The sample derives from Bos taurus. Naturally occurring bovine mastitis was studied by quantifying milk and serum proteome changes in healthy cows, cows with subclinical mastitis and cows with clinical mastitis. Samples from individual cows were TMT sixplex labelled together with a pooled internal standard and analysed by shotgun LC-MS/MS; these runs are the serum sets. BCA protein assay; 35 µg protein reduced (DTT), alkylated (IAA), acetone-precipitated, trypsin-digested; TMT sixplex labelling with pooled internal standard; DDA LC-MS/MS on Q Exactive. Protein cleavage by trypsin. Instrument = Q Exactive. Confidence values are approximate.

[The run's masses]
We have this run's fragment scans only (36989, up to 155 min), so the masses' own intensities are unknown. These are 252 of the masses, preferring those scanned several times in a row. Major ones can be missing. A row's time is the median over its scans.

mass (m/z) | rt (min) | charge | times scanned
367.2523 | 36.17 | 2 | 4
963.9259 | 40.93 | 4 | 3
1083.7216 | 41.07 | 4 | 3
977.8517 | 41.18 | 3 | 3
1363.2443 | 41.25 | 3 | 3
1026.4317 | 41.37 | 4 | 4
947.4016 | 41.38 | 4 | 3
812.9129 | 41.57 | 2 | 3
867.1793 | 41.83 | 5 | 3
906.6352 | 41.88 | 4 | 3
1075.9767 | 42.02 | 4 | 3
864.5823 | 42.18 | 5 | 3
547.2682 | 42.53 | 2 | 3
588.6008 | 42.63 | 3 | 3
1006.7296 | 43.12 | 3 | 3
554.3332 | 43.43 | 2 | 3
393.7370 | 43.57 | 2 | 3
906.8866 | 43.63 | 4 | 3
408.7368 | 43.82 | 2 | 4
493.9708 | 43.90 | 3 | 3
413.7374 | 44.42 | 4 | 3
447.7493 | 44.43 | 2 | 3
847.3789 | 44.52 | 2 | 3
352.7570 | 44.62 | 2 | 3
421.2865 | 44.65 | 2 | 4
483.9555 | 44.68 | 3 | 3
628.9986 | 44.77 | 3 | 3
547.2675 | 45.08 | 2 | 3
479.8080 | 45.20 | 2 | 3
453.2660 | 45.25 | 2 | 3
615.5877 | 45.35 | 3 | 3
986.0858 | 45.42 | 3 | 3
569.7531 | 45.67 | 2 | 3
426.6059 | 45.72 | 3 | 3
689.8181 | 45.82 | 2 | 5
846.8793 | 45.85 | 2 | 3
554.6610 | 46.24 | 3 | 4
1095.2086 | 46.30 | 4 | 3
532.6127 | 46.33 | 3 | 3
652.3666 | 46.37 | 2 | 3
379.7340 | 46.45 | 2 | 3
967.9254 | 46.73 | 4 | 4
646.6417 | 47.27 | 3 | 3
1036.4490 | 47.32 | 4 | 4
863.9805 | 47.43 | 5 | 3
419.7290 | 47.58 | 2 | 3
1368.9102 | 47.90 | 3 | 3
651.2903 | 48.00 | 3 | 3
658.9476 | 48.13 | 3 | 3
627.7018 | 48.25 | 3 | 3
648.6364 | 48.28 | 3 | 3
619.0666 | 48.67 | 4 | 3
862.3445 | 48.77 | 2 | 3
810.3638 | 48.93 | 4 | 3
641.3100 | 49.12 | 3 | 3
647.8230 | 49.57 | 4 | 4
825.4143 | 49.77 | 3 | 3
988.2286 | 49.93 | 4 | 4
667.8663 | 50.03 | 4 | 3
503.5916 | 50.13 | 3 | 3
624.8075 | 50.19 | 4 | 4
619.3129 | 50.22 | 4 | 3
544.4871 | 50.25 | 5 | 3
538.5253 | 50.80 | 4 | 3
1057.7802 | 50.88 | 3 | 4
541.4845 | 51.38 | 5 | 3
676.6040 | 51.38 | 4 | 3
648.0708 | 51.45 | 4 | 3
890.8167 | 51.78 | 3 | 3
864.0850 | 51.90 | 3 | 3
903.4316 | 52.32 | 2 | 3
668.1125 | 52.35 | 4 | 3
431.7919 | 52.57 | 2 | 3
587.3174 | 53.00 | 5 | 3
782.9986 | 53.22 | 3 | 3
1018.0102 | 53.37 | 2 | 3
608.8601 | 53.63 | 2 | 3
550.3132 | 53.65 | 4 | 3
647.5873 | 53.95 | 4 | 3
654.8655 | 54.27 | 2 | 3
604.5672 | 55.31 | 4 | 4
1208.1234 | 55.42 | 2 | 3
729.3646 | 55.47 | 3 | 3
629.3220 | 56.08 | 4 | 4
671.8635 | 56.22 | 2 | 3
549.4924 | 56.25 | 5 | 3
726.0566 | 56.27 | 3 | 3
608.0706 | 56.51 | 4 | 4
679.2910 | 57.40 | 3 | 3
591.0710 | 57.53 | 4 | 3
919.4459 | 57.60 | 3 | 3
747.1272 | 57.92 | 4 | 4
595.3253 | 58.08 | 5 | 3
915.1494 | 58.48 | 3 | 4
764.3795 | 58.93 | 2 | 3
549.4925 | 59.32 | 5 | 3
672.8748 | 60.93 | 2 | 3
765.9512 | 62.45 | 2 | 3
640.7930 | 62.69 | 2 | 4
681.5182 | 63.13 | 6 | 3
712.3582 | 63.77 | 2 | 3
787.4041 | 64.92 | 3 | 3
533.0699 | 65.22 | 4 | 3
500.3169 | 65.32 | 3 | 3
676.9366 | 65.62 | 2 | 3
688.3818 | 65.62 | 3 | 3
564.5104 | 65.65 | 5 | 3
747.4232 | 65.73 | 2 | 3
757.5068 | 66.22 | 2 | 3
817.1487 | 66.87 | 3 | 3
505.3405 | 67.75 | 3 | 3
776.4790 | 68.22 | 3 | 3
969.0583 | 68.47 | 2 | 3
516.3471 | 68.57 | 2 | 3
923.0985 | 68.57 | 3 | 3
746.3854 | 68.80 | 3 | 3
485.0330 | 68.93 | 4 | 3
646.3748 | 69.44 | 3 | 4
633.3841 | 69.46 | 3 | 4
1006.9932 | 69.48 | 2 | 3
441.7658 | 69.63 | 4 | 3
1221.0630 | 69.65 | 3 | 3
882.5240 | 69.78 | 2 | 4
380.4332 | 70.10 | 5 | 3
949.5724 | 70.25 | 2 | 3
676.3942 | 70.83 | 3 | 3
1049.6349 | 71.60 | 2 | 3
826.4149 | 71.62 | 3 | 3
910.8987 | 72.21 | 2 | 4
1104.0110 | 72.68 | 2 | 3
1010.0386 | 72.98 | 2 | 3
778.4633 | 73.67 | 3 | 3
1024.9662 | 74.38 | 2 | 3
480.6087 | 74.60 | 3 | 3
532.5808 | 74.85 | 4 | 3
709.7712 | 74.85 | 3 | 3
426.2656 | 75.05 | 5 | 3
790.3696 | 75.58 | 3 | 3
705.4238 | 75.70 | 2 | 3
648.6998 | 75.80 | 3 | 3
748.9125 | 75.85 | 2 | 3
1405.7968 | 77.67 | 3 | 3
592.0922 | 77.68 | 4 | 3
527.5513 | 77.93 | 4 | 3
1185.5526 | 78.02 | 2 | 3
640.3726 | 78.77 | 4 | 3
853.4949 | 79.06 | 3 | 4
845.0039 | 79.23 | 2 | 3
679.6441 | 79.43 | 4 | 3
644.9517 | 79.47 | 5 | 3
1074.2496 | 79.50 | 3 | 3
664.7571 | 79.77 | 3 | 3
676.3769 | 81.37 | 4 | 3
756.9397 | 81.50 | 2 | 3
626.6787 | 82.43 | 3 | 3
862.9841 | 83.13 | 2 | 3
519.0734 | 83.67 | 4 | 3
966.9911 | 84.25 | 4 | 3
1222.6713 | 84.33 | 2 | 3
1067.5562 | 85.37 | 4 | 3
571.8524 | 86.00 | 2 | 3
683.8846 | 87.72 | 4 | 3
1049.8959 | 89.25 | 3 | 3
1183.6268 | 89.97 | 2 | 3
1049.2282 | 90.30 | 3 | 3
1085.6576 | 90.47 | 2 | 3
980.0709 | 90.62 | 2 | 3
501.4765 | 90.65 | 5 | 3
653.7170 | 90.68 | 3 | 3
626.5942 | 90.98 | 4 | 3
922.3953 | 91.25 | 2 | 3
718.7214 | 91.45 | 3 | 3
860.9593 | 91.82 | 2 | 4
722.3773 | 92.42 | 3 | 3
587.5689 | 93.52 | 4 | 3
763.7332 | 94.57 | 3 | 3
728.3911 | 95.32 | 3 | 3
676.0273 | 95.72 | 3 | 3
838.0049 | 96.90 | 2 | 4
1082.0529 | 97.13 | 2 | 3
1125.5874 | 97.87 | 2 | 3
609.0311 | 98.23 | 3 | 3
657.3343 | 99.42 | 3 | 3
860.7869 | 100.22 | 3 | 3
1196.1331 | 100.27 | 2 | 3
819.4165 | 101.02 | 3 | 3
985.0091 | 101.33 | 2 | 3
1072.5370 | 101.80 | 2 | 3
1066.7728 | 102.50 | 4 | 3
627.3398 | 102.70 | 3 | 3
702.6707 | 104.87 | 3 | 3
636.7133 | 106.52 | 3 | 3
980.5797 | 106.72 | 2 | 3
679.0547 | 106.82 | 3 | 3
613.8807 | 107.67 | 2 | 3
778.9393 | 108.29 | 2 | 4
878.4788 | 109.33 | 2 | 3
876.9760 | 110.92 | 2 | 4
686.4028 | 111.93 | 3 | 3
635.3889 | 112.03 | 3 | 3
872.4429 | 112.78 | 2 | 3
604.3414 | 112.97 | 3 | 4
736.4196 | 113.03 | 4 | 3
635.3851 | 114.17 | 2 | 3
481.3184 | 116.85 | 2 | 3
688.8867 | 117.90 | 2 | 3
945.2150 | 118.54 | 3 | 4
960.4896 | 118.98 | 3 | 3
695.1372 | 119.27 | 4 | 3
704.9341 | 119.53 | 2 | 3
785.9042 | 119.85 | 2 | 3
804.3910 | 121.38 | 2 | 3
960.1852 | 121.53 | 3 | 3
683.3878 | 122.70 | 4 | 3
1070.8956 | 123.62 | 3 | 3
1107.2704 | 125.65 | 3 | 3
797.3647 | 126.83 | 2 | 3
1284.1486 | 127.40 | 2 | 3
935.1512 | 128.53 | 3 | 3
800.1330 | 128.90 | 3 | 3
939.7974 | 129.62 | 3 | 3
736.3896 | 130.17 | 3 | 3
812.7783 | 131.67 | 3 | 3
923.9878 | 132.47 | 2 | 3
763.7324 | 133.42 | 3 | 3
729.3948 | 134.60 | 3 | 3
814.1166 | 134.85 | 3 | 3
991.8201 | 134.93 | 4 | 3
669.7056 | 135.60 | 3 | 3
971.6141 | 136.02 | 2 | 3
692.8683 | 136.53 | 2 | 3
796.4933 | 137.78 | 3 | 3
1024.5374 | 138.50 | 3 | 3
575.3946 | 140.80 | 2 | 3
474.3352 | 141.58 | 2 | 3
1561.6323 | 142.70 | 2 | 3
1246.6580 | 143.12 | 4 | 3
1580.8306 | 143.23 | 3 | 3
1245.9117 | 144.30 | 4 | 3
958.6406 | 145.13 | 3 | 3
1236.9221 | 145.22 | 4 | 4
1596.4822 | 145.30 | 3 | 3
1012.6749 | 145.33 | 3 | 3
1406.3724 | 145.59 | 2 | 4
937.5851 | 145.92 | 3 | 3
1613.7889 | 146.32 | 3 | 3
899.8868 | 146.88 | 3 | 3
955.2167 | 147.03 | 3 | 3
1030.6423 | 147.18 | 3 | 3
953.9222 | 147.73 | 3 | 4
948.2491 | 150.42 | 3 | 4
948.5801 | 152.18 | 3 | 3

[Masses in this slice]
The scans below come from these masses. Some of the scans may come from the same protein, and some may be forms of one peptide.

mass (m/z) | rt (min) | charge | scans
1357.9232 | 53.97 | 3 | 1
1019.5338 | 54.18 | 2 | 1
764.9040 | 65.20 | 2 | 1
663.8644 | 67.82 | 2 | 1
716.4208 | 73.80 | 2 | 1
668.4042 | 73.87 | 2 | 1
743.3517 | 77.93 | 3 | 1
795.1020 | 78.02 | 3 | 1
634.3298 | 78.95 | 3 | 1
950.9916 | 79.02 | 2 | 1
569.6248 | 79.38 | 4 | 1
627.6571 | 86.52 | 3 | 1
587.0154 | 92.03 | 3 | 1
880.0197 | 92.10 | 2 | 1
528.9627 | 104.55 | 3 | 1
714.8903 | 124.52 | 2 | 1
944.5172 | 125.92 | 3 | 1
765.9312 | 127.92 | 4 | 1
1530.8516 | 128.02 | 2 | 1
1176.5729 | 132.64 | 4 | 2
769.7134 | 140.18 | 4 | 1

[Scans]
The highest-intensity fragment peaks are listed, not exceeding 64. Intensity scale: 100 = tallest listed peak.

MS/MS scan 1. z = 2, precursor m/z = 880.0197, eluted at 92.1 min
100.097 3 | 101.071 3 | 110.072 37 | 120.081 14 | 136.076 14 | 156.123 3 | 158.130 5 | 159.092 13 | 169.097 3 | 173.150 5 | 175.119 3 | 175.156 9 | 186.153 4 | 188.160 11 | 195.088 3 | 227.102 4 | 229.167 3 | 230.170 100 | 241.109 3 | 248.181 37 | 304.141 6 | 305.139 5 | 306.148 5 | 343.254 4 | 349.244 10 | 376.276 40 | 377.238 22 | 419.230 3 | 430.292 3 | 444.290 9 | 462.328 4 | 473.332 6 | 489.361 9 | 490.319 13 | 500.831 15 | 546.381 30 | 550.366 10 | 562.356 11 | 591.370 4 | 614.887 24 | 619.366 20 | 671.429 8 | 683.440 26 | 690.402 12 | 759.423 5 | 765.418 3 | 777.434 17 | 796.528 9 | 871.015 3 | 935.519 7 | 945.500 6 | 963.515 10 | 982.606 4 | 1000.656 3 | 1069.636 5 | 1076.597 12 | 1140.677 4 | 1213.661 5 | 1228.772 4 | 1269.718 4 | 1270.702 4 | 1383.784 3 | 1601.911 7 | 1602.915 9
Peak annotations: y1 +K[TMT6plex] 376.276; y2 +L 489.361; y3 +G 546.381; y4 +H 683.440; y5 +L 796.528; y6 +W 982.606; y7 +S 1069.636; y8 +A 1140.677; y9 +E 1269.718; b1 +[TMT6plex]-F 377.238; b2 +L 490.319; b3 +E 619.366; b4 +A 690.402; b5 +S 777.434; b6 +W 963.515; b7 +L 1076.597; b8 +H 1213.661; b5-H2O 759.423; b6-H2O 945.500; a1 349.244; a2 462.328; a3 591.370; a6 935.519; p-H2O(2+) 871.015; HG internal 195.088; imm H 110.072; imm F 120.081; imm W 159.092; cleaved tag 230.170
What it could be: {"[TMT6plex]-FLEASWLHGLK[TMT6plex]": 0.99}

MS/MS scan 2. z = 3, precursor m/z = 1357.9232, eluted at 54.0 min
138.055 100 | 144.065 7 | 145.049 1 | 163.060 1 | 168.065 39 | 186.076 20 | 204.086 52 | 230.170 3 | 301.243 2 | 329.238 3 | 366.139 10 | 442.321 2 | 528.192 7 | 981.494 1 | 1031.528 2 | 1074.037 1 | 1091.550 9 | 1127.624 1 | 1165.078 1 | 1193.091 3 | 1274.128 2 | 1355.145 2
Peak annotations: b1 +[TMT6plex]-V 329.238; b2 +I 442.321; b8 1127.624; a1 301.243; ox HexNAc fragment 138.055; ox HexNAc fragment 144.065; ox HexNAc-2H2O 168.065; ox HexNAc-H2O 186.076; ox HexNAc 204.086; ox HexHexNAc 366.139; ox Hex2HexNAc 528.192; Y1(2+) 1091.550; Y2(2+) 1193.091; Y3(2+) 1274.128; Y4(2+) 1355.145; cleaved tag 230.170
What it could be: {"[TMT6plex]-VITNQENVYQNNTGR carrying about 2093 Da of N-glycan of unsettled composition": 0.90}

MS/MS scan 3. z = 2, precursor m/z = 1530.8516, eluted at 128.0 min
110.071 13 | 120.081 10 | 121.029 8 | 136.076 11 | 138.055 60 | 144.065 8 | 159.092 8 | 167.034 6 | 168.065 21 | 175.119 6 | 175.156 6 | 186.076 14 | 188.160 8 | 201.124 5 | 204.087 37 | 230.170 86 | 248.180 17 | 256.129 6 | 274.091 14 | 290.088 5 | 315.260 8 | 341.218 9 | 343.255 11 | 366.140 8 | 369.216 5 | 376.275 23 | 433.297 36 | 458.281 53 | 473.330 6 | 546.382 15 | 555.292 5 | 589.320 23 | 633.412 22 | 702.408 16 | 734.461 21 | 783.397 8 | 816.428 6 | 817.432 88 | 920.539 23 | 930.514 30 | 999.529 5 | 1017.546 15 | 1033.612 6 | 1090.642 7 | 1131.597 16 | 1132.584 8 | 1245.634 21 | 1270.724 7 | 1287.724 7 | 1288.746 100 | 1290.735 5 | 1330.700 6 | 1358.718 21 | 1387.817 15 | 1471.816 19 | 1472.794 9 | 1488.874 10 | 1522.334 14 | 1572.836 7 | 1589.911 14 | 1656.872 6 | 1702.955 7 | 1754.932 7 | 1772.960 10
Peak annotations: y1 +K[TMT6plex] 376.275; y2 +G 433.297; y3 +L 546.382; y4 +S 633.412; y5 +T 734.461; y6 +W 920.539; y8 +GL 1090.642; y10 +PT 1288.746; y11 +V 1387.817; y12 +T 1488.874; y13 +T 1589.911; b1 +[TMT6plex]-L 343.255; b2 +D 458.281; b3 +M 589.320; b4 +L 702.408; b5 +D 817.432; b6 +L 930.514; b7 +S 1017.546; b8 +N 1131.597; b9 +N 1245.634; b10 +L 1358.718; b11 +L 1471.816; b12 +T 1572.836; b14 +TV 1772.960; y10-H2O 1270.724; b7-H2O 999.529; b13-NH3 1656.872; a1 315.260; p-NH3(2+) 1522.334; LS internal 201.124; PTG internal 256.129; NLL internal 341.218; PTGL internal 369.216; PTGLW internal 555.292; imm W 159.092; cleaved tag 230.170
What it could be: {"[TMT6plex]-LDMLDLSNNLLTTVPTGLWTSLGK[TMT6plex]": 0.99}

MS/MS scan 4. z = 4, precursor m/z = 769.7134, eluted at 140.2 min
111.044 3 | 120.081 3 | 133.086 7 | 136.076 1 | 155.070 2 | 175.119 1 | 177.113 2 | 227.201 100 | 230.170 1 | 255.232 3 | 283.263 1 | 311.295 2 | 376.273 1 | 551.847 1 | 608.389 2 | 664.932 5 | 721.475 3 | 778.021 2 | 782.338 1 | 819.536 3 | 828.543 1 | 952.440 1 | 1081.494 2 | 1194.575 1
Peak annotations: y1 +R 175.119; y5 782.338; y7 +AV 952.440; y8 +E 1081.494; y9 +L 1194.575; b6(2+) 551.847; b7(2+) +L 608.389; b8(2+) +L 664.932; b9(2+) +L 721.475; b10(2+) +L 778.021; b11(2+) +T 828.543; b11-H2O(2+) 819.536; imm F 120.081; imm Y 136.076; cleaved tag 230.170
What it could be: {"[TMT6plex]-SVSEK[TMT6plex]ILLLLTLLLEAVC[Carbamidomethyl]HFYR": 0.90}

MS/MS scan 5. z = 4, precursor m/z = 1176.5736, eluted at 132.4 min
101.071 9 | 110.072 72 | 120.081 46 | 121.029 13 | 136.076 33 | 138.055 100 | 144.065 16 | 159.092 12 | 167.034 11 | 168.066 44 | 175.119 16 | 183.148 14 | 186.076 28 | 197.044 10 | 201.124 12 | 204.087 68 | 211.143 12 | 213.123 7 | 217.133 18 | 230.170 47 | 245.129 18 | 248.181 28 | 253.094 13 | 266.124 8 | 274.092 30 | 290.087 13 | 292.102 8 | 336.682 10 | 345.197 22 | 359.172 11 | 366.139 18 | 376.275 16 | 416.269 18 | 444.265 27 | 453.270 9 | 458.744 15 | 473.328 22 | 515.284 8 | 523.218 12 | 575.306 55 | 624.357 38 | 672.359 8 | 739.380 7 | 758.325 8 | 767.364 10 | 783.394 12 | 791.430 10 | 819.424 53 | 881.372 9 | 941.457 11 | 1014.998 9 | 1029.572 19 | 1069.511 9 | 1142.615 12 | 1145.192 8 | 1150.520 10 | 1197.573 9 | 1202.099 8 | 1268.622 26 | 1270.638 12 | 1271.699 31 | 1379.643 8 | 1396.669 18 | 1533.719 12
Peak annotations: y1 +R 175.119; y3 +LQ 416.269; y5 +AH 624.357; y6 +D 739.380; y8 +AM 941.457; y9 +Q 1069.511; y10 +Q 1197.573; y11 +A 1268.622; y12 +Q 1396.669; y13 +H 1533.719; y13(2+) 767.364; y19(2+) 1150.520; b1 +[TMT6plex]-N[Deamidated] 345.197; b2 +V 444.265; b3 +M 575.306; b4 +P 672.359; b5 +F 819.424; b7 +PL 1029.572; b9 +LE 1271.699; b15(2+) 1014.998; b18(2+) +VFQ 1202.099; y12-NH3 1379.643; a5 791.430; PL-CO internal 183.148; PL internal 211.143; PF-CO internal 217.133; PF internal 245.129; HD internal 253.094; HQ internal 266.124; PFN internal 359.172; PLLE internal 453.270; PFYD internal 523.218; PFNFHD internal 758.325; imm Q 101.071; imm H 110.072; imm F 120.081; imm Y 136.076; cleaved tag 230.170
What it could be: {"[TMT6plex]-N[Deamidated]VMPFPLLEPFNFHDVFQPFYDMIHQAQQAMDAHLQR isolated at M+1": 0.90}

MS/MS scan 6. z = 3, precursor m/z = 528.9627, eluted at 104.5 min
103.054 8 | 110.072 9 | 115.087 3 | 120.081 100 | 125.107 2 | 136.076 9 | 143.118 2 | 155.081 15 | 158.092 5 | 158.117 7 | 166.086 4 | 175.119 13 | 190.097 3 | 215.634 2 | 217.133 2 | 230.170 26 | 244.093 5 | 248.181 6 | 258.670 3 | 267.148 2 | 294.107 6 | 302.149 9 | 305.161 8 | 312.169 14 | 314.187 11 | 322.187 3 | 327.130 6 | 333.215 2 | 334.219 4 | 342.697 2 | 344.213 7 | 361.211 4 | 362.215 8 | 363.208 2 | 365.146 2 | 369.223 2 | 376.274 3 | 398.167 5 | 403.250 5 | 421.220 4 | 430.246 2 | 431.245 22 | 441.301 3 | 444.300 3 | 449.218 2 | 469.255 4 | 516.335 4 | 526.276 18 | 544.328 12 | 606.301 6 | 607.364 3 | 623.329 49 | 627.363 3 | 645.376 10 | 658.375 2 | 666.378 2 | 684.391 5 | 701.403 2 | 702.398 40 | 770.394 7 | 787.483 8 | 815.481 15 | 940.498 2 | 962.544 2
Peak annotations: y1 +R 175.119; y2 +F 322.187; y3 +F 469.255; y4 +G 526.276; y5 +P 623.329; y5(2+) 312.169; y6 +F 770.394; y8 +GL 940.498; b1 +[TMT6plex]-N 344.213; b2 +S 431.245; b3 +L 544.328; b4 +T 645.376; b5 +G 702.398; b6 +L 815.481; b7 +F 962.544; y1-NH3 158.092; y2-NH3 305.161; y5-NH3 606.301; b4-H2O 627.363; b5-H2O 684.391; a2 403.250; a3 516.335; a6 787.483; PG internal 155.081; FPG internal 302.149; FPGF internal 449.218; imm F 120.081; cleaved tag 230.170
What it could be: {"[TMT6plex]-NSLTGLFPGFFR": 0.99}

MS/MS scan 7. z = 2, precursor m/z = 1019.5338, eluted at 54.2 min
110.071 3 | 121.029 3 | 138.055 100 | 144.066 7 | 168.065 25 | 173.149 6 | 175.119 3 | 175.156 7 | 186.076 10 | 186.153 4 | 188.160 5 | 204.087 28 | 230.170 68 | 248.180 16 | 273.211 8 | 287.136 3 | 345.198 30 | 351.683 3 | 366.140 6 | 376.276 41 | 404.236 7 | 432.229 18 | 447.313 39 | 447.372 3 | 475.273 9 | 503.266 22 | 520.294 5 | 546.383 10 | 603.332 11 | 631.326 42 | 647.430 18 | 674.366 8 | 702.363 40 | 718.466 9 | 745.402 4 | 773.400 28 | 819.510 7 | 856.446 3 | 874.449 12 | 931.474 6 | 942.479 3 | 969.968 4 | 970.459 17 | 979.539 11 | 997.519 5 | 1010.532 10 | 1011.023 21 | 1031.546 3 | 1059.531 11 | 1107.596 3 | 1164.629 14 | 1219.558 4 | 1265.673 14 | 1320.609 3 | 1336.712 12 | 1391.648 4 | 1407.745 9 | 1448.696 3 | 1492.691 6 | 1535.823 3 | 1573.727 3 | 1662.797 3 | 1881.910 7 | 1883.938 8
Peak annotations: y1 +K[TMT6plex] 376.276; y2 +A 447.313; y3 +V 546.383; y4 +T 647.430; y5 +A 718.466; y6 +T 819.510; y7 +C[Carbamidomethyl] 979.539; y8 +Q 1107.596; y9 +G 1164.629; y10 +T 1265.673; y11 +A 1336.712; y12 +A 1407.745; b1 +[TMT6plex]-D 345.198; b2 +S 432.229; b3 +A 503.266; b4 +Q 631.326; b5 +A 702.363; b6 +A 773.400; b7 +T 874.449; b8 +G 931.474; b9 +Q 1059.531; b10 +C[Carbamidomethyl] 1219.558; b11 +T 1320.609; b12 +A 1391.648; b13 +T 1492.691; b15 +VA 1662.797; a2 404.236; a3 475.273; a4 603.332; a5 674.366; a6 745.402; p-H2O(2+) 1010.532; p-NH3(2+) 1011.023; SAQ internal 287.136; cleaved tag 230.170
What it could be: {"[TMT6plex]-DSAQAATGQC[Carbamidomethyl]TATVAK[TMT6plex]": 0.99}

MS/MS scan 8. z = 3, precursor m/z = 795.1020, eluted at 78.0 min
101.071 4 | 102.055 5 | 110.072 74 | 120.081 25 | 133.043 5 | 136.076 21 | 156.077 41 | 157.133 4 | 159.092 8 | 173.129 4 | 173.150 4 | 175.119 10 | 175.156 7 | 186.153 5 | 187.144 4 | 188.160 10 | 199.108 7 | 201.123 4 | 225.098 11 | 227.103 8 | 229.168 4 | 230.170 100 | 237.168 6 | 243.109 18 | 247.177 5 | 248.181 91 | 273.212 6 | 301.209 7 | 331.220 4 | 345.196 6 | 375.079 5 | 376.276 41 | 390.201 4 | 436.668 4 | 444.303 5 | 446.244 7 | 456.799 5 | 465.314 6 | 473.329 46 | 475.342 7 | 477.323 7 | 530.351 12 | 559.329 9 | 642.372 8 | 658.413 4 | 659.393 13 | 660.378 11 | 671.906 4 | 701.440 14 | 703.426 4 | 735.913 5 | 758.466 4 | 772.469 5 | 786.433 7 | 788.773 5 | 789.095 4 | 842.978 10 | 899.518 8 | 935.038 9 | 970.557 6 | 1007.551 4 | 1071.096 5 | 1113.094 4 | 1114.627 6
Peak annotations: y1 +H 156.077; y2 +S 243.109; b1 +[TMT6plex]-C[Carbamidomethyl] 390.201; b10(2+) 735.913; b11(2+) +T 786.433; b12(2+) +L 842.978; b13(2+) +L 899.518; b14(2+) +A 935.038; b15(2+) +A 970.557; y2-H2O 225.098; p-NH3(3+) 789.095; imm Q 101.071; imm E 102.055; imm H 110.072; imm C(cam) 133.043; cleaved tag 230.170
What it could be: {"[TMT6plex]-C[Carbamidomethyl]AGPEALK[TMT6plex]GQTLLAAAESH isolated at M+1": 0.99}

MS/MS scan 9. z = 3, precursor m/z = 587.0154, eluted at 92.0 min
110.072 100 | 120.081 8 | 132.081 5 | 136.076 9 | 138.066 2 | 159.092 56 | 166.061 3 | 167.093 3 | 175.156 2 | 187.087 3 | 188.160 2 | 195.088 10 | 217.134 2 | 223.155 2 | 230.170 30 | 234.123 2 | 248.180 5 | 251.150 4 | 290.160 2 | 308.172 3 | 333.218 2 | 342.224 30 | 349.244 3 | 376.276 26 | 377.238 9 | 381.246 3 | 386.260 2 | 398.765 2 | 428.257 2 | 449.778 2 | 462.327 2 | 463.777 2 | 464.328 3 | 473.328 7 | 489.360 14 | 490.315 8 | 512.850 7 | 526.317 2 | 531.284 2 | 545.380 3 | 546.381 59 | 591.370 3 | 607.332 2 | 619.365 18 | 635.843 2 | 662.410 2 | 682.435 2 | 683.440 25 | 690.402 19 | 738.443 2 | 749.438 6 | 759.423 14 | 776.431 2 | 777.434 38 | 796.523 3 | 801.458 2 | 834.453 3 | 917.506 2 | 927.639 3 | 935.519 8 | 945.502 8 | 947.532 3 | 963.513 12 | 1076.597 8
Same neutral mass as scan 1, in a different charge state and at about the same time. Recurring here: scan 1's b5, b6, b7, y1, y2, y3, y4 and y5.
Peak annotations: y1 +K[TMT6plex] 376.276; y2 +L 489.360; y3 +G 546.381; y4 +H 683.440; y4(2+) 342.224; y5 +L 796.523; y5(2+) 398.765; b1 +[TMT6plex]-F 377.238; b3 +LE 619.365; b4 +A 690.402; b5 +S 777.434; b6 +W 963.513; b7 +L 1076.597; b8(2+) +H 607.332; b9(2+) +G 635.843; y7-H2O(2+) 526.317; b5-H2O 759.423; b6-H2O 945.502; a1 349.244; a2 462.327; a3 591.370; a4 662.410; a5 749.438; a6 935.519; HG-CO internal 167.093; HG internal 195.088; LH-CO internal 223.155; LH internal 251.150; LHG internal 308.172; imm H 110.072; imm F 120.081; imm W 159.092; cleaved tag 230.170
What it could be: {"[TMT6plex]-FLEASWLHGLK[TMT6plex]": 0.99}

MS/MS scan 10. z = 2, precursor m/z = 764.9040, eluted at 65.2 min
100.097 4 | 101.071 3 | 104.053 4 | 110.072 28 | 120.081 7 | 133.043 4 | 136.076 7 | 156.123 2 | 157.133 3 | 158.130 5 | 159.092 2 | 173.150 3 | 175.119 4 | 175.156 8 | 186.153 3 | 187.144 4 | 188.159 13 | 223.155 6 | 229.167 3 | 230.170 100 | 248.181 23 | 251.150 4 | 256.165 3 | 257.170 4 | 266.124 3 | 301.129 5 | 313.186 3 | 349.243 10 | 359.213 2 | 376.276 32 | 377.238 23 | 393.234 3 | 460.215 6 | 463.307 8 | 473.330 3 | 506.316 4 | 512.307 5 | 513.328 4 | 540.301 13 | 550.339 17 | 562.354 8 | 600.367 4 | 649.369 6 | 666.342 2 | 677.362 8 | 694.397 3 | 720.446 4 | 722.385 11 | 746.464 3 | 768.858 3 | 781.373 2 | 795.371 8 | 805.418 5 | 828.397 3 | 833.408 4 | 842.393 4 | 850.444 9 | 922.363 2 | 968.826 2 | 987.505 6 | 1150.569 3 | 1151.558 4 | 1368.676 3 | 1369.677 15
Peak annotations: y1 +K[TMT6plex] 376.276; y2 +W 562.354; y3 +C[Carbamidomethyl] 722.385; y4 +Q 850.444; y5 +H 987.505; y6 +Y 1150.569; b1 +[TMT6plex]-F 377.238; b2 +Y 540.301; b3 +H 677.362; b4 +Q 805.418; a1 349.243; a2 512.307; a3 649.369; imm Q 101.071; imm H 110.072; imm F 120.081; imm C(cam) 133.043; imm Y 136.076; imm W 159.092; cleaved tag 230.170
What it could be: {"[TMT6plex]-FYHQC[Carbamidomethyl]WK[TMT6plex] isolated at M+2": 0.99}

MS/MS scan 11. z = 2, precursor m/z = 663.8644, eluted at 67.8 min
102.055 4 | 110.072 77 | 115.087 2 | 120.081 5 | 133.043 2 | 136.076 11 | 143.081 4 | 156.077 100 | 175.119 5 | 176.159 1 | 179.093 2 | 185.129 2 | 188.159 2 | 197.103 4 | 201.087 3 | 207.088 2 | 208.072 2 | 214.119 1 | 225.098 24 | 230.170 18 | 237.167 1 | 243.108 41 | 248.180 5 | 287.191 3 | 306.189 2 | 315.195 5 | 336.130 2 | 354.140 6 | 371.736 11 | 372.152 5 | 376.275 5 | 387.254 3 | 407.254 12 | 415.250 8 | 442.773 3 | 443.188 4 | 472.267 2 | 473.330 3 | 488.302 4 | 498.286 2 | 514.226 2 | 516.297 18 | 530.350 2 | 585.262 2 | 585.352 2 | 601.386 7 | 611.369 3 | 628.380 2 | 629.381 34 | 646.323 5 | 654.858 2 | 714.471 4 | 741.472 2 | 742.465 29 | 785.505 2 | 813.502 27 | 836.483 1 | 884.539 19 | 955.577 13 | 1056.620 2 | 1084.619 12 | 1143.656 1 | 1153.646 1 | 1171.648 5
Peak annotations: y1 +H 156.077; y2 +S 243.108; y3 +E 372.152; y4 +A 443.188; y5 +A 514.226; y6 +A 585.262; b1 +[TMT6plex]-G 287.191; b2 +Q 415.250; b3 +T 516.297; b4 +L 629.381; b5 +L 742.465; b6 +A 813.502; b7 +A 884.539; b8 +A 955.577; b9 +E 1084.619; b10 +S 1171.648; y2-H2O 225.098; y3-H2O 354.140; b3-H2O 498.286; b4-H2O 611.369; b10-H2O 1153.646; a2 387.254; a3 488.302; a4 601.386; a5 714.471; a6 785.505; a9 1056.620; a10 1143.656; p-H2O(2+) 654.858; AA-CO internal 115.087; AA internal 143.081; LA internal 185.129; AE internal 201.087; AAA internal 214.119; imm E 102.055; imm H 110.072; cleaved tag 230.170
What it could be: {"[TMT6plex]-GQTLLAAAESH": 0.99}

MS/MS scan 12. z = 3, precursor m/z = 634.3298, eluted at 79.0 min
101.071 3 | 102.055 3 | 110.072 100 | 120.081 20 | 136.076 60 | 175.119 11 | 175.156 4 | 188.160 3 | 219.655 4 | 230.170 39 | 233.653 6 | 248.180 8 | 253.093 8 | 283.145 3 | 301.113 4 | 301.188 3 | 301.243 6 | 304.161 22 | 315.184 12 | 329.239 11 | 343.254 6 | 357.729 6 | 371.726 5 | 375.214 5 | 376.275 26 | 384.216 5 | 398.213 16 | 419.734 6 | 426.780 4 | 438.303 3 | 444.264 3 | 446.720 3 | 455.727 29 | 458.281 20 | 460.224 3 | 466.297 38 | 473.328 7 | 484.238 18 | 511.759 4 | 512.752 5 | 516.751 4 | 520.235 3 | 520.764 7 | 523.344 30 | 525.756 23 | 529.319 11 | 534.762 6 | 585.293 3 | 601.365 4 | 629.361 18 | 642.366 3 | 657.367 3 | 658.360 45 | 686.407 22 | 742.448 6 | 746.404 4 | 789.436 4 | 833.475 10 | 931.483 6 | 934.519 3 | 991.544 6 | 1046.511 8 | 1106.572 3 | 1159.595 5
Peak annotations: y1 +K[TMT6plex] 376.275; y2 +F 523.344; y3 +Y 686.407; y4 +F 833.475; y5 +T 934.519; y6 +G 991.544; y7 +D 1106.572; b1 +[TMT6plex]-L 343.254; b2 +N[Deamidated] 458.281; b3 +A 529.319; b4 +E 658.360; b5(2+) +H 398.213; b6(2+) +D 455.727; b7(2+) +G 484.238; b8(2+) +T 534.762; b6-H2O(2+) 446.720; b8-H2O(2+) 525.756; HD internal 253.093; imm E 102.055; imm H 110.072; imm F 120.081; imm Y 136.076; cleaved tag 230.170
What it could be: {"[TMT6plex]-LN[Deamidated]AEHDGTFYFK[TMT6plex]": 0.99}

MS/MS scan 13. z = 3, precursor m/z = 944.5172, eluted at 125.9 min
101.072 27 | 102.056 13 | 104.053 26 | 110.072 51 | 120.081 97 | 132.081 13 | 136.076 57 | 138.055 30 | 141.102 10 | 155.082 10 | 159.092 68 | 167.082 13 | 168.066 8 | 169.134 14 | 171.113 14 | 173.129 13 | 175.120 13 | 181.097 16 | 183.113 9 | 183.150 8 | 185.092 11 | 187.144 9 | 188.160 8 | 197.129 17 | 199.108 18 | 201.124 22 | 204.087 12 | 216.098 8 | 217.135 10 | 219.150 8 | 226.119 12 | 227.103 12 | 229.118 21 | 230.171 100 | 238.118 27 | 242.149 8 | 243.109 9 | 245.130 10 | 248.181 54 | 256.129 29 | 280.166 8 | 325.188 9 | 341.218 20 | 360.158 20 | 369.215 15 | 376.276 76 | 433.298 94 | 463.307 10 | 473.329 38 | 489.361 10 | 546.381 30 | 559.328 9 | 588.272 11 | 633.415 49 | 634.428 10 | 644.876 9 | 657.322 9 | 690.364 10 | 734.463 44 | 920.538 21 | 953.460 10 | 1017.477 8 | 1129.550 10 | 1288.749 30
Relative to scan 3, this peptide measures about 229.16 Da lighter. Recurring here: that scan's y1, y2, y3, y4, y5, y6 and y10. Moved by the same mass: that scan's b2 to 229.118, b3 to 360.158, b5 to 588.272, b10 to 1129.550.
Peak annotations: y1 +K[TMT6plex] 376.276; y2 +G 433.298; y3 +L 546.381; y4 +S 633.415; y5 +T 734.463; y6 +W 920.538; y10 1288.749; y10(2+) 644.876; b2 +LD 229.118; b3 +M 360.158; b5 +LD 588.272; b10 1129.550; a2 201.124; PTG-H2O internal 238.118; PTG internal 256.129; NLL internal 341.218; PTGL internal 369.215; imm M 104.053; imm W 159.092; cleaved tag 230.171
What it could be: {"LDMLDLSNNLLTTVPTGLWTSLGK[TMT6plex]": 0.90}

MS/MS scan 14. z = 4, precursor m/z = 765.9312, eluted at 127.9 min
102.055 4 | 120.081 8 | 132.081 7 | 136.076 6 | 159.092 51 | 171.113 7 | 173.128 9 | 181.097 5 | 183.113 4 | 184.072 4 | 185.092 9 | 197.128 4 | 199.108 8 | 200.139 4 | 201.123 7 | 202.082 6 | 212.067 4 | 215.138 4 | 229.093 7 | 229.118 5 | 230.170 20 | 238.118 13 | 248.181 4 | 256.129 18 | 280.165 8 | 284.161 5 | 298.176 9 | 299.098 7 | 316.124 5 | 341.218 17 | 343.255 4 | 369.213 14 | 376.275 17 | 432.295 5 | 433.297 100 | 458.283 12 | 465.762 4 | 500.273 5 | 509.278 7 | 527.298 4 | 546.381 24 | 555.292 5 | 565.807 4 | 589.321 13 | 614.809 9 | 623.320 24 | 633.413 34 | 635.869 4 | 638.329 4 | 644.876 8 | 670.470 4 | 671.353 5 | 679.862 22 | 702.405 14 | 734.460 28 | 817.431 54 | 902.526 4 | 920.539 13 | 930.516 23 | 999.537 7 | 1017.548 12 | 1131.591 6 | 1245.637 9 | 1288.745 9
The same neutral mass as scan 3, at another charge and at about the same time. Recurring here: that scan's b9, y1, y2, y3, y4, y5, y6 and y10.
Peak annotations: y1 +K[TMT6plex] 376.275; y2 +G 433.297; y3 +L 546.381; y4 +S 633.413; y5 +T 734.460; y6 +W 920.539; y10 1288.745; y10(2+) 644.876; b1 +[TMT6plex]-L 343.255; b2 +D 458.283; b3 +M 589.321; b4 +L 702.405; b5 +D 817.431; b6 +L 930.516; b7 +S 1017.548; b8 +N 1131.591; b9 +N 1245.637; y6-H2O 902.526; y10-H2O(2+) 635.869; b7-H2O 999.537; GL internal 171.113; LS-CO internal 173.128; PT-H2O internal 181.097; LS-H2O internal 183.113; SN-H2O internal 184.072; VP internal 197.128; PT internal 199.108; LS internal 201.123; SN internal 202.082; LT internal 215.138; NN internal 229.093; LD internal 229.118; PTG-H2O internal 238.118; PTG internal 256.129; TVP-H2O internal 280.165; TVP internal 298.176; SNN internal 316.124; NLL internal 341.218; PTGL internal 369.213; PTGLW internal 555.292; imm W 159.092; cleaved tag 230.170
What it could be: {"[TMT6plex]-LDMLDLSNNLLTTVPTGLWTSLGK[TMT6plex]": 0.99}

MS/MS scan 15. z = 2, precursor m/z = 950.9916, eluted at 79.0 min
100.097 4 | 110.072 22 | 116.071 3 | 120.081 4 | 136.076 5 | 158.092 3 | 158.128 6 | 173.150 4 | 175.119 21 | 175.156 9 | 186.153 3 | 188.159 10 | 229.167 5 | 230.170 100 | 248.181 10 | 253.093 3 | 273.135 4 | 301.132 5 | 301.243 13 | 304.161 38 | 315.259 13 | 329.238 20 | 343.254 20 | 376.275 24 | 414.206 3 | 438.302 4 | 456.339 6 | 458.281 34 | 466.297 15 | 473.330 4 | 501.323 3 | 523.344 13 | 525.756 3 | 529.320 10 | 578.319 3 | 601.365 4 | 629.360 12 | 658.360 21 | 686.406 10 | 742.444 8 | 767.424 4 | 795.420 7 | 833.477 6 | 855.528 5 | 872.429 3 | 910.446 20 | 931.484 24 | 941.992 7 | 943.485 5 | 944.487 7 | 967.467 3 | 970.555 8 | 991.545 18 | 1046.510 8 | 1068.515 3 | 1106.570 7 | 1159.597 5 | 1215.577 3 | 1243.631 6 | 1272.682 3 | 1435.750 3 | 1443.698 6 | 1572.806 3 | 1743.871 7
The same neutral mass as scan 12, in a different charge state and at about the same time. Recurring here: that scan's b3, b4, y1, y2, y3, y4, y6 and y7.
Peak annotations: y1 +K[TMT6plex] 376.275; y2 +F 523.344; y3 +Y 686.406; y4 +F 833.477; y6 +GT 991.545; y7 +D 1106.570; y8 +H 1243.631; y10 +AE 1443.698; b1 +[TMT6plex]-L 343.254; b2 +N[Deamidated] 458.281; b3 +A 529.320; b4 +E 658.360; b5 +H 795.420; b6 +D 910.446; b7 +G 967.467; b8 +T 1068.515; b9 +F 1215.577; b8-H2O(2+) 525.756; a1 315.259; a3 501.323; a5 767.424; p-H2O(2+) 941.992; imm H 110.072; imm F 120.081; imm Y 136.076; cleaved tag 230.170
What it could be: {"[TMT6plex]-LN[Deamidated]AEHDGTFYFK[TMT6plex]": 0.99}

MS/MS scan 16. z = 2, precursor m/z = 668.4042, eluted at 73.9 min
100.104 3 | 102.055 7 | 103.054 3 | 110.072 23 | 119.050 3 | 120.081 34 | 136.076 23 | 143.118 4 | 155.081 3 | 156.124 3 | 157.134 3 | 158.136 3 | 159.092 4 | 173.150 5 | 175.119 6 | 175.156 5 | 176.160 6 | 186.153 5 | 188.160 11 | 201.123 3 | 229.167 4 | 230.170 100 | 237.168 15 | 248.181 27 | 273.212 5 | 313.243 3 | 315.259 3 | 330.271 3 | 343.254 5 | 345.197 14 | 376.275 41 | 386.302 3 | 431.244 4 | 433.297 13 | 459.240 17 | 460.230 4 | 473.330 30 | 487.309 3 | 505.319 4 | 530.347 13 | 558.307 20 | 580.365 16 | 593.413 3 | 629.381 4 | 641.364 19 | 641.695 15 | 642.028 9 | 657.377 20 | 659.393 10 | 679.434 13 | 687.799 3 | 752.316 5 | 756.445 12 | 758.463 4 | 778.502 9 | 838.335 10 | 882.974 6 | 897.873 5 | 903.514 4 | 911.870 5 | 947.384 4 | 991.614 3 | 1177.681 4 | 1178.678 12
Peak annotations: y1 +K[TMT6plex] 376.275; y2 +G 433.297; y3 +F 580.365; y4 +V 679.434; y5 +V 778.502; y7 +NV 991.614; b1 +[TMT6plex]-D 345.197; b2 +N 459.240; b3 +V 558.307; b4 +V 657.377; b5 +V 756.445; b6 +F 903.514; a2 431.244; a4 629.381; imm F 120.081; cleaved tag 230.170
What it could be: {"[TMT6plex]-DNVVVFGK[TMT6plex]": 0.99}

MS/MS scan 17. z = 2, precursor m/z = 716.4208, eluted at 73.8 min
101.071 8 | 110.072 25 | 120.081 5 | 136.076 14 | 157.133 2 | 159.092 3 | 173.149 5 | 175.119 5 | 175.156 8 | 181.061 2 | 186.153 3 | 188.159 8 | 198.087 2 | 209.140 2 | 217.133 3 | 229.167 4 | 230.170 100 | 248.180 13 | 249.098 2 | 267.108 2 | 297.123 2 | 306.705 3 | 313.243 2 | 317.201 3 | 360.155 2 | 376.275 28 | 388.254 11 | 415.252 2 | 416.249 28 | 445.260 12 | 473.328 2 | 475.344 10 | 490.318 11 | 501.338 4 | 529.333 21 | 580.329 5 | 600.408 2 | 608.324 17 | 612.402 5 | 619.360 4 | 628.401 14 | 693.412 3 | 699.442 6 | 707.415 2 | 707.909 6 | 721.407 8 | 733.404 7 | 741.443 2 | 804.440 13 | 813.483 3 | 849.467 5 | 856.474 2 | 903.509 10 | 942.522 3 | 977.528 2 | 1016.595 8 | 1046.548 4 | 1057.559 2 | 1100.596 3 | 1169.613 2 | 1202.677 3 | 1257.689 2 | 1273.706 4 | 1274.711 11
Peak annotations: y1 +K[TMT6plex] 376.275; y2 +N 490.318; y3 +E 619.360; y4 +N 733.404; y5 +A 804.440; y6 +V 903.509; y7 +L 1016.595; b1 +[TMT6plex]-W 416.249; b2 +L 529.333; b3 +V 628.401; b4 +A 699.442; b5 +N 813.483; b6 +E 942.522; a1 388.254; a2 501.338; a3 600.408; p-H2O(2+) 707.415; p-NH3(2+) 707.909; imm W 159.092; cleaved tag 230.170
What it could be: {"[TMT6plex]-WLVANENK[TMT6plex]": 0.99}

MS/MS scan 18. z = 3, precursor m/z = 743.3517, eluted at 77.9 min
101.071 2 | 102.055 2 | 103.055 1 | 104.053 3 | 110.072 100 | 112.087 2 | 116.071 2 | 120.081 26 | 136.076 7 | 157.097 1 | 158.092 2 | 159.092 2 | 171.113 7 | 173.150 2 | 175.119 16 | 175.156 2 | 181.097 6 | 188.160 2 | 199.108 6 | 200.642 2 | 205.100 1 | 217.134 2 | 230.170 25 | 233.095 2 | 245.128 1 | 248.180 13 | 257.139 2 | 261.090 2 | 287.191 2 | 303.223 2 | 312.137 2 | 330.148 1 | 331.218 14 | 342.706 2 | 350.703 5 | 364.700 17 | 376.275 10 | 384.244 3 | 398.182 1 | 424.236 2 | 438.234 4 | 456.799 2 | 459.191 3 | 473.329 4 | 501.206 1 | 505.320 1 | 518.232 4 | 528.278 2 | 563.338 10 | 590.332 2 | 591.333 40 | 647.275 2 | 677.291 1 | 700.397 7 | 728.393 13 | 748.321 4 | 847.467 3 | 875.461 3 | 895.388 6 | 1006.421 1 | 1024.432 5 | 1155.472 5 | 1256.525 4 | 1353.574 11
Peak annotations: y1 +R 175.119; y4 +NND 518.232; y5 +E 647.275; y6 +T 748.321; y7 +F 895.388; y8 +E 1024.432; y9 +M 1155.472; y10 +T 1256.525; y11 +P 1353.574; y11(2+) 677.291; b1 +[TMT6plex]-T 331.218; b3 +PY 591.333; b4 +H 728.393; b4(2+) 364.700; b5 +F 875.461; b5(2+) 438.234; y1-NH3 158.092; y4-NH3 501.206; y8-H2O 1006.421; b7-H2O(2+) 528.278; a1 303.223; a3 563.338; a4 700.397; a5 847.467; PT-CO internal 171.113; PT-H2O internal 181.097; PT internal 199.108; TM-CO internal 205.100; FP-CO internal 217.134; TM internal 233.095; FP internal 245.128; ME internal 261.090; PTM-H2O internal 312.137; PTM internal 330.148; PYH internal 398.182; PTME internal 459.191; imm E 102.055; imm M 104.053; imm H 110.072; imm R-NH3 112.087; imm F 120.081; imm Y 136.076; cleaved tag 230.170
What it could be: {"[TMT6plex]-TPYHFPTMEFTENNDR": 0.90}

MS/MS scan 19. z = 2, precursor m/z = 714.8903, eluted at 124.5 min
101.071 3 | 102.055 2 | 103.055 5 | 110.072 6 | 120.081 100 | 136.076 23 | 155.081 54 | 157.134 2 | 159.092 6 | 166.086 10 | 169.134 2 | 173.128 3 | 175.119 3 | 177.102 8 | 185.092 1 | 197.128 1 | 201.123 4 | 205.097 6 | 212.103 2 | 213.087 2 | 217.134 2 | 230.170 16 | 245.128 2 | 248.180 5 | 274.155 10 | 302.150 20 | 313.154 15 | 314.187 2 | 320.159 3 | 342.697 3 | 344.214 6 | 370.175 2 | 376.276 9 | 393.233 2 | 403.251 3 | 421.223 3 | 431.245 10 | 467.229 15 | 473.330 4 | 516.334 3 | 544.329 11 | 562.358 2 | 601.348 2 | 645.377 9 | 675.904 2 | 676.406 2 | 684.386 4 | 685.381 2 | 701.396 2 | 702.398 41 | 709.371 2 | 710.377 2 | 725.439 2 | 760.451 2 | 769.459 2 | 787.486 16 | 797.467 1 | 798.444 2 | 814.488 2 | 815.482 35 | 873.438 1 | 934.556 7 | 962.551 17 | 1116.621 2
Compared with scan 6, the neutral mass is about 156.10 Da lighter. The peaks in common include that scan's b1, b2, b3, b4, b5, b6 and b7. Moved by the same mass: that scan's y2 to 166.086 (y1 here), y3 to 313.154 (y2 here), y4 to 370.175 (y3 here), y5 to 467.229 (y4 here).
Peak annotations: y1 +F 166.086; y2 +F 313.154; y3 +G 370.175; y4 +P 467.229; b1 +[TMT6plex]-N 344.214; b2 +S 431.245; b3 +L 544.329; b4 +T 645.377; b5 +G 702.398; b6 +L 815.482; b7 +F 962.551; b9 +PG 1116.621; b5-H2O 684.386; b6-H2O 797.467; a2 403.251; a3 516.334; a6 787.486; a7 934.556; PG internal 155.081; SL-CO internal 173.128; GF-CO internal 177.102; SL internal 201.123; GF internal 205.097; FP-CO internal 217.134; FP internal 245.128; FPG internal 302.150; imm F 120.081; cleaved tag 230.170
What it could be: {"[TMT6plex]-NSLTGLFPGFF": 0.99}

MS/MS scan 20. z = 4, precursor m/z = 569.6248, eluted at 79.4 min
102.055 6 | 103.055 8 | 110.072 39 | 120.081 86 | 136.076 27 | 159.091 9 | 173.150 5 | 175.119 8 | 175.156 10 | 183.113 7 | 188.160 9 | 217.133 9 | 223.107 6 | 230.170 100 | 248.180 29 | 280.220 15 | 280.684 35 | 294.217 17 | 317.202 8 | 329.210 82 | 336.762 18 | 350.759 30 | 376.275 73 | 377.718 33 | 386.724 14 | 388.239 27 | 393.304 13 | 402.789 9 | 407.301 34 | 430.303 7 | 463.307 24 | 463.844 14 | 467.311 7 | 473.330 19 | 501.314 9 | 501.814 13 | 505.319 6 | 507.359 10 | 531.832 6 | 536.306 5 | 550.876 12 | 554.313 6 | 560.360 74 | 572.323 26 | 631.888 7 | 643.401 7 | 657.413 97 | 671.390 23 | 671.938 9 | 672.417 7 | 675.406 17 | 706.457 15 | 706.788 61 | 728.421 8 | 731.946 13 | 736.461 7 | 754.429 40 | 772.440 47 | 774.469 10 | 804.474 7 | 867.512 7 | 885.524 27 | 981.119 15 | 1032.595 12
Peak annotations: y1 +K[TMT6plex] 376.275; y3(2+) +AK[TMT6plex] 402.789; y4(2+) +E 467.311; y5(2+) +E 531.832; y7(2+) +SL 631.888; y8(2+) +S 675.406; y9(2+) +L 731.946; b1(2+) +[TMT6plex]-K[TMT6plex] 294.217; b2(2+) +L 350.759; b3(2+) +L 407.301; b4(2+) +L 463.844; b5(2+) +S 507.359; b6(2+) +S 550.876; b8(2+) +LE 671.938; b9(2+) +E 736.461; imm E 102.055; cleaved tag 230.170
What it could be: {"[TMT6plex]-K[TMT6plex]LLLSSLEEAK[TMT6plex]K[TMT6plex]": 0.99}

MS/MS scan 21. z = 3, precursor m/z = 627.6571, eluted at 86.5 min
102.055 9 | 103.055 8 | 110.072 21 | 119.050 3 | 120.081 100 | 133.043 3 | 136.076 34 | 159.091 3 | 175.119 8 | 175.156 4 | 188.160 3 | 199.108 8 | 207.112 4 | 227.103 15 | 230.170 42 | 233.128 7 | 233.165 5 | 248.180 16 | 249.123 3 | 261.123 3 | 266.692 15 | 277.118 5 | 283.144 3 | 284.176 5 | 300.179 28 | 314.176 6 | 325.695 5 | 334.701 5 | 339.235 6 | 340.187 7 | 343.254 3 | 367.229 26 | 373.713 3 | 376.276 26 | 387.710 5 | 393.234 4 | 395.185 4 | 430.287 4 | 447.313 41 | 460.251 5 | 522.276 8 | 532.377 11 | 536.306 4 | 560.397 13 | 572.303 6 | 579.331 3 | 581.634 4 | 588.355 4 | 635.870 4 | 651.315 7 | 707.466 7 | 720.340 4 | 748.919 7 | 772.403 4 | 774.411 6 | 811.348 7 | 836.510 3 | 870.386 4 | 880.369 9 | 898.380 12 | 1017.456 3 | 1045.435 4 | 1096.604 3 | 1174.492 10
Peak annotations: y1 +K[TMT6plex] 376.276; y2 +A 447.313; y3 +I 560.397; y4 +F 707.466; y5 +E 836.510; b1 +[TMT6plex]-Y 393.234; b2 +E 522.276; b3 +E 651.315; b4 +C[Carbamidomethyl] 811.348; b5 +S 898.380; b7 +FE 1174.492; y2-NH3 430.287; b5-H2O 880.369; a5 870.386; FE-CO internal 249.123; FE internal 277.118; imm E 102.055; imm F 120.081; imm C(cam) 133.043; imm Y 136.076; cleaved tag 230.170
What it could be: {"[TMT6plex]-YEEC[Carbamidomethyl]SFEFIAK[TMT6plex]": 0.99}

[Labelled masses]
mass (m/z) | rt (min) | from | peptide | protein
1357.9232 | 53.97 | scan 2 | [TMT6plex]-VITNQENVYQNNTGR with an N-glycan of about 2093 Da, composition not settled | C1QA
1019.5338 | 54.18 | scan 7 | [TMT6plex]-DSAQAATGQC[Carbamidomethyl]TATVAK[TMT6plex] | KNG2
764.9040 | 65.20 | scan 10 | [TMT6plex]-FYHQC[Carbamidomethyl]WK[TMT6plex] isolated at M+2 | CD59
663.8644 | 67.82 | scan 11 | [TMT6plex]-GQTLLAAAESH | LRG1
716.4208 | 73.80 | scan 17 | [TMT6plex]-WLVANENK[TMT6plex] | LRG1
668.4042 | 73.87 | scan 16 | [TMT6plex]-DNVVVFGK[TMT6plex] | C1QA
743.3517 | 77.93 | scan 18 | [TMT6plex]-TPYHFPTMEFTENNDR | CLU
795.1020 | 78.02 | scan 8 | [TMT6plex]-C[Carbamidomethyl]AGPEALK[TMT6plex]GQTLLAAAESH isolated at M+1 | LRG1
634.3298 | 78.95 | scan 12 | [TMT6plex]-LN[Deamidated]AEHDGTFYFK[TMT6plex] | KNG2
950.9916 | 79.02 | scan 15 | [TMT6plex]-LN[Deamidated]AEHDGTFYFK[TMT6plex] | KNG2
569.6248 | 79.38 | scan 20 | [TMT6plex]-K[TMT6plex]LLLSSLEEAK[TMT6plex]K[TMT6plex] | CLU
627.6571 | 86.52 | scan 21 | [TMT6plex]-YEEC[Carbamidomethyl]SFEFIAK[TMT6plex] | CD59
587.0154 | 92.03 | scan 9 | [TMT6plex]-FLEASWLHGLK[TMT6plex] | LRG1
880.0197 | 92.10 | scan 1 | [TMT6plex]-FLEASWLHGLK[TMT6plex] | LRG1
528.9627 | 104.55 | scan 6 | [TMT6plex]-NSLTGLFPGFFR | LRG1
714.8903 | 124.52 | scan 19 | [TMT6plex]-NSLTGLFPGFF | LRG1
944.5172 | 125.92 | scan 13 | LDMLDLSNNLLTTVPTGLWTSLGK[TMT6plex] | LRG1
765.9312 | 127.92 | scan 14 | [TMT6plex]-LDMLDLSNNLLTTVPTGLWTSLGK[TMT6plex] | LRG1
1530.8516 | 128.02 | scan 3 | [TMT6plex]-LDMLDLSNNLLTTVPTGLWTSLGK[TMT6plex] | LRG1
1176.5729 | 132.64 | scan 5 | [TMT6plex]-N[Deamidated]VMPFPLLEPFNFHDVFQPFYDMIHQAQQAMDAHLQR isolated at M+1 | CLU
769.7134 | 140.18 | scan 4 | [TMT6plex]-SVSEK[TMT6plex]ILLLLTLLLEAVC[Carbamidomethyl]HFYR | CD59

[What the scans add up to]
- Scans 1, 3, 6, 8, 9, 11, 13, 14, 17 and 19: 7 peptides of Leucine rich alpha-2-glycoprotein 1 (LRG1, A0AAA9TBW3). These scans cover residues 138-149, 166-176, 274-297, 325-332 and 341-359 of its 359 residues.
- Scans 2 and 16: 2 peptides of Complement C1q subcomponent subunit A (C1QA, Q5E9E3). These scans cover residues 128-150 of its 244 residues.
- Scans 4, 10 and 21: 3 peptides of CD59 glycoprotein (CD59, Q32PA1). These scans cover residues 59-76 and 100-121 of its 121 residues.
- Scans 5, 18 and 20: 3 peptides of Clusterin (CLU, P17697). These scans cover residues 62-73 and 222-274 of its 439 residues.
- Scans 7, 12 and 15: 2 peptides of Kininogen-2 (KNG2, P01045). These scans cover residues 97-112 and 286-297 of its 619 residues.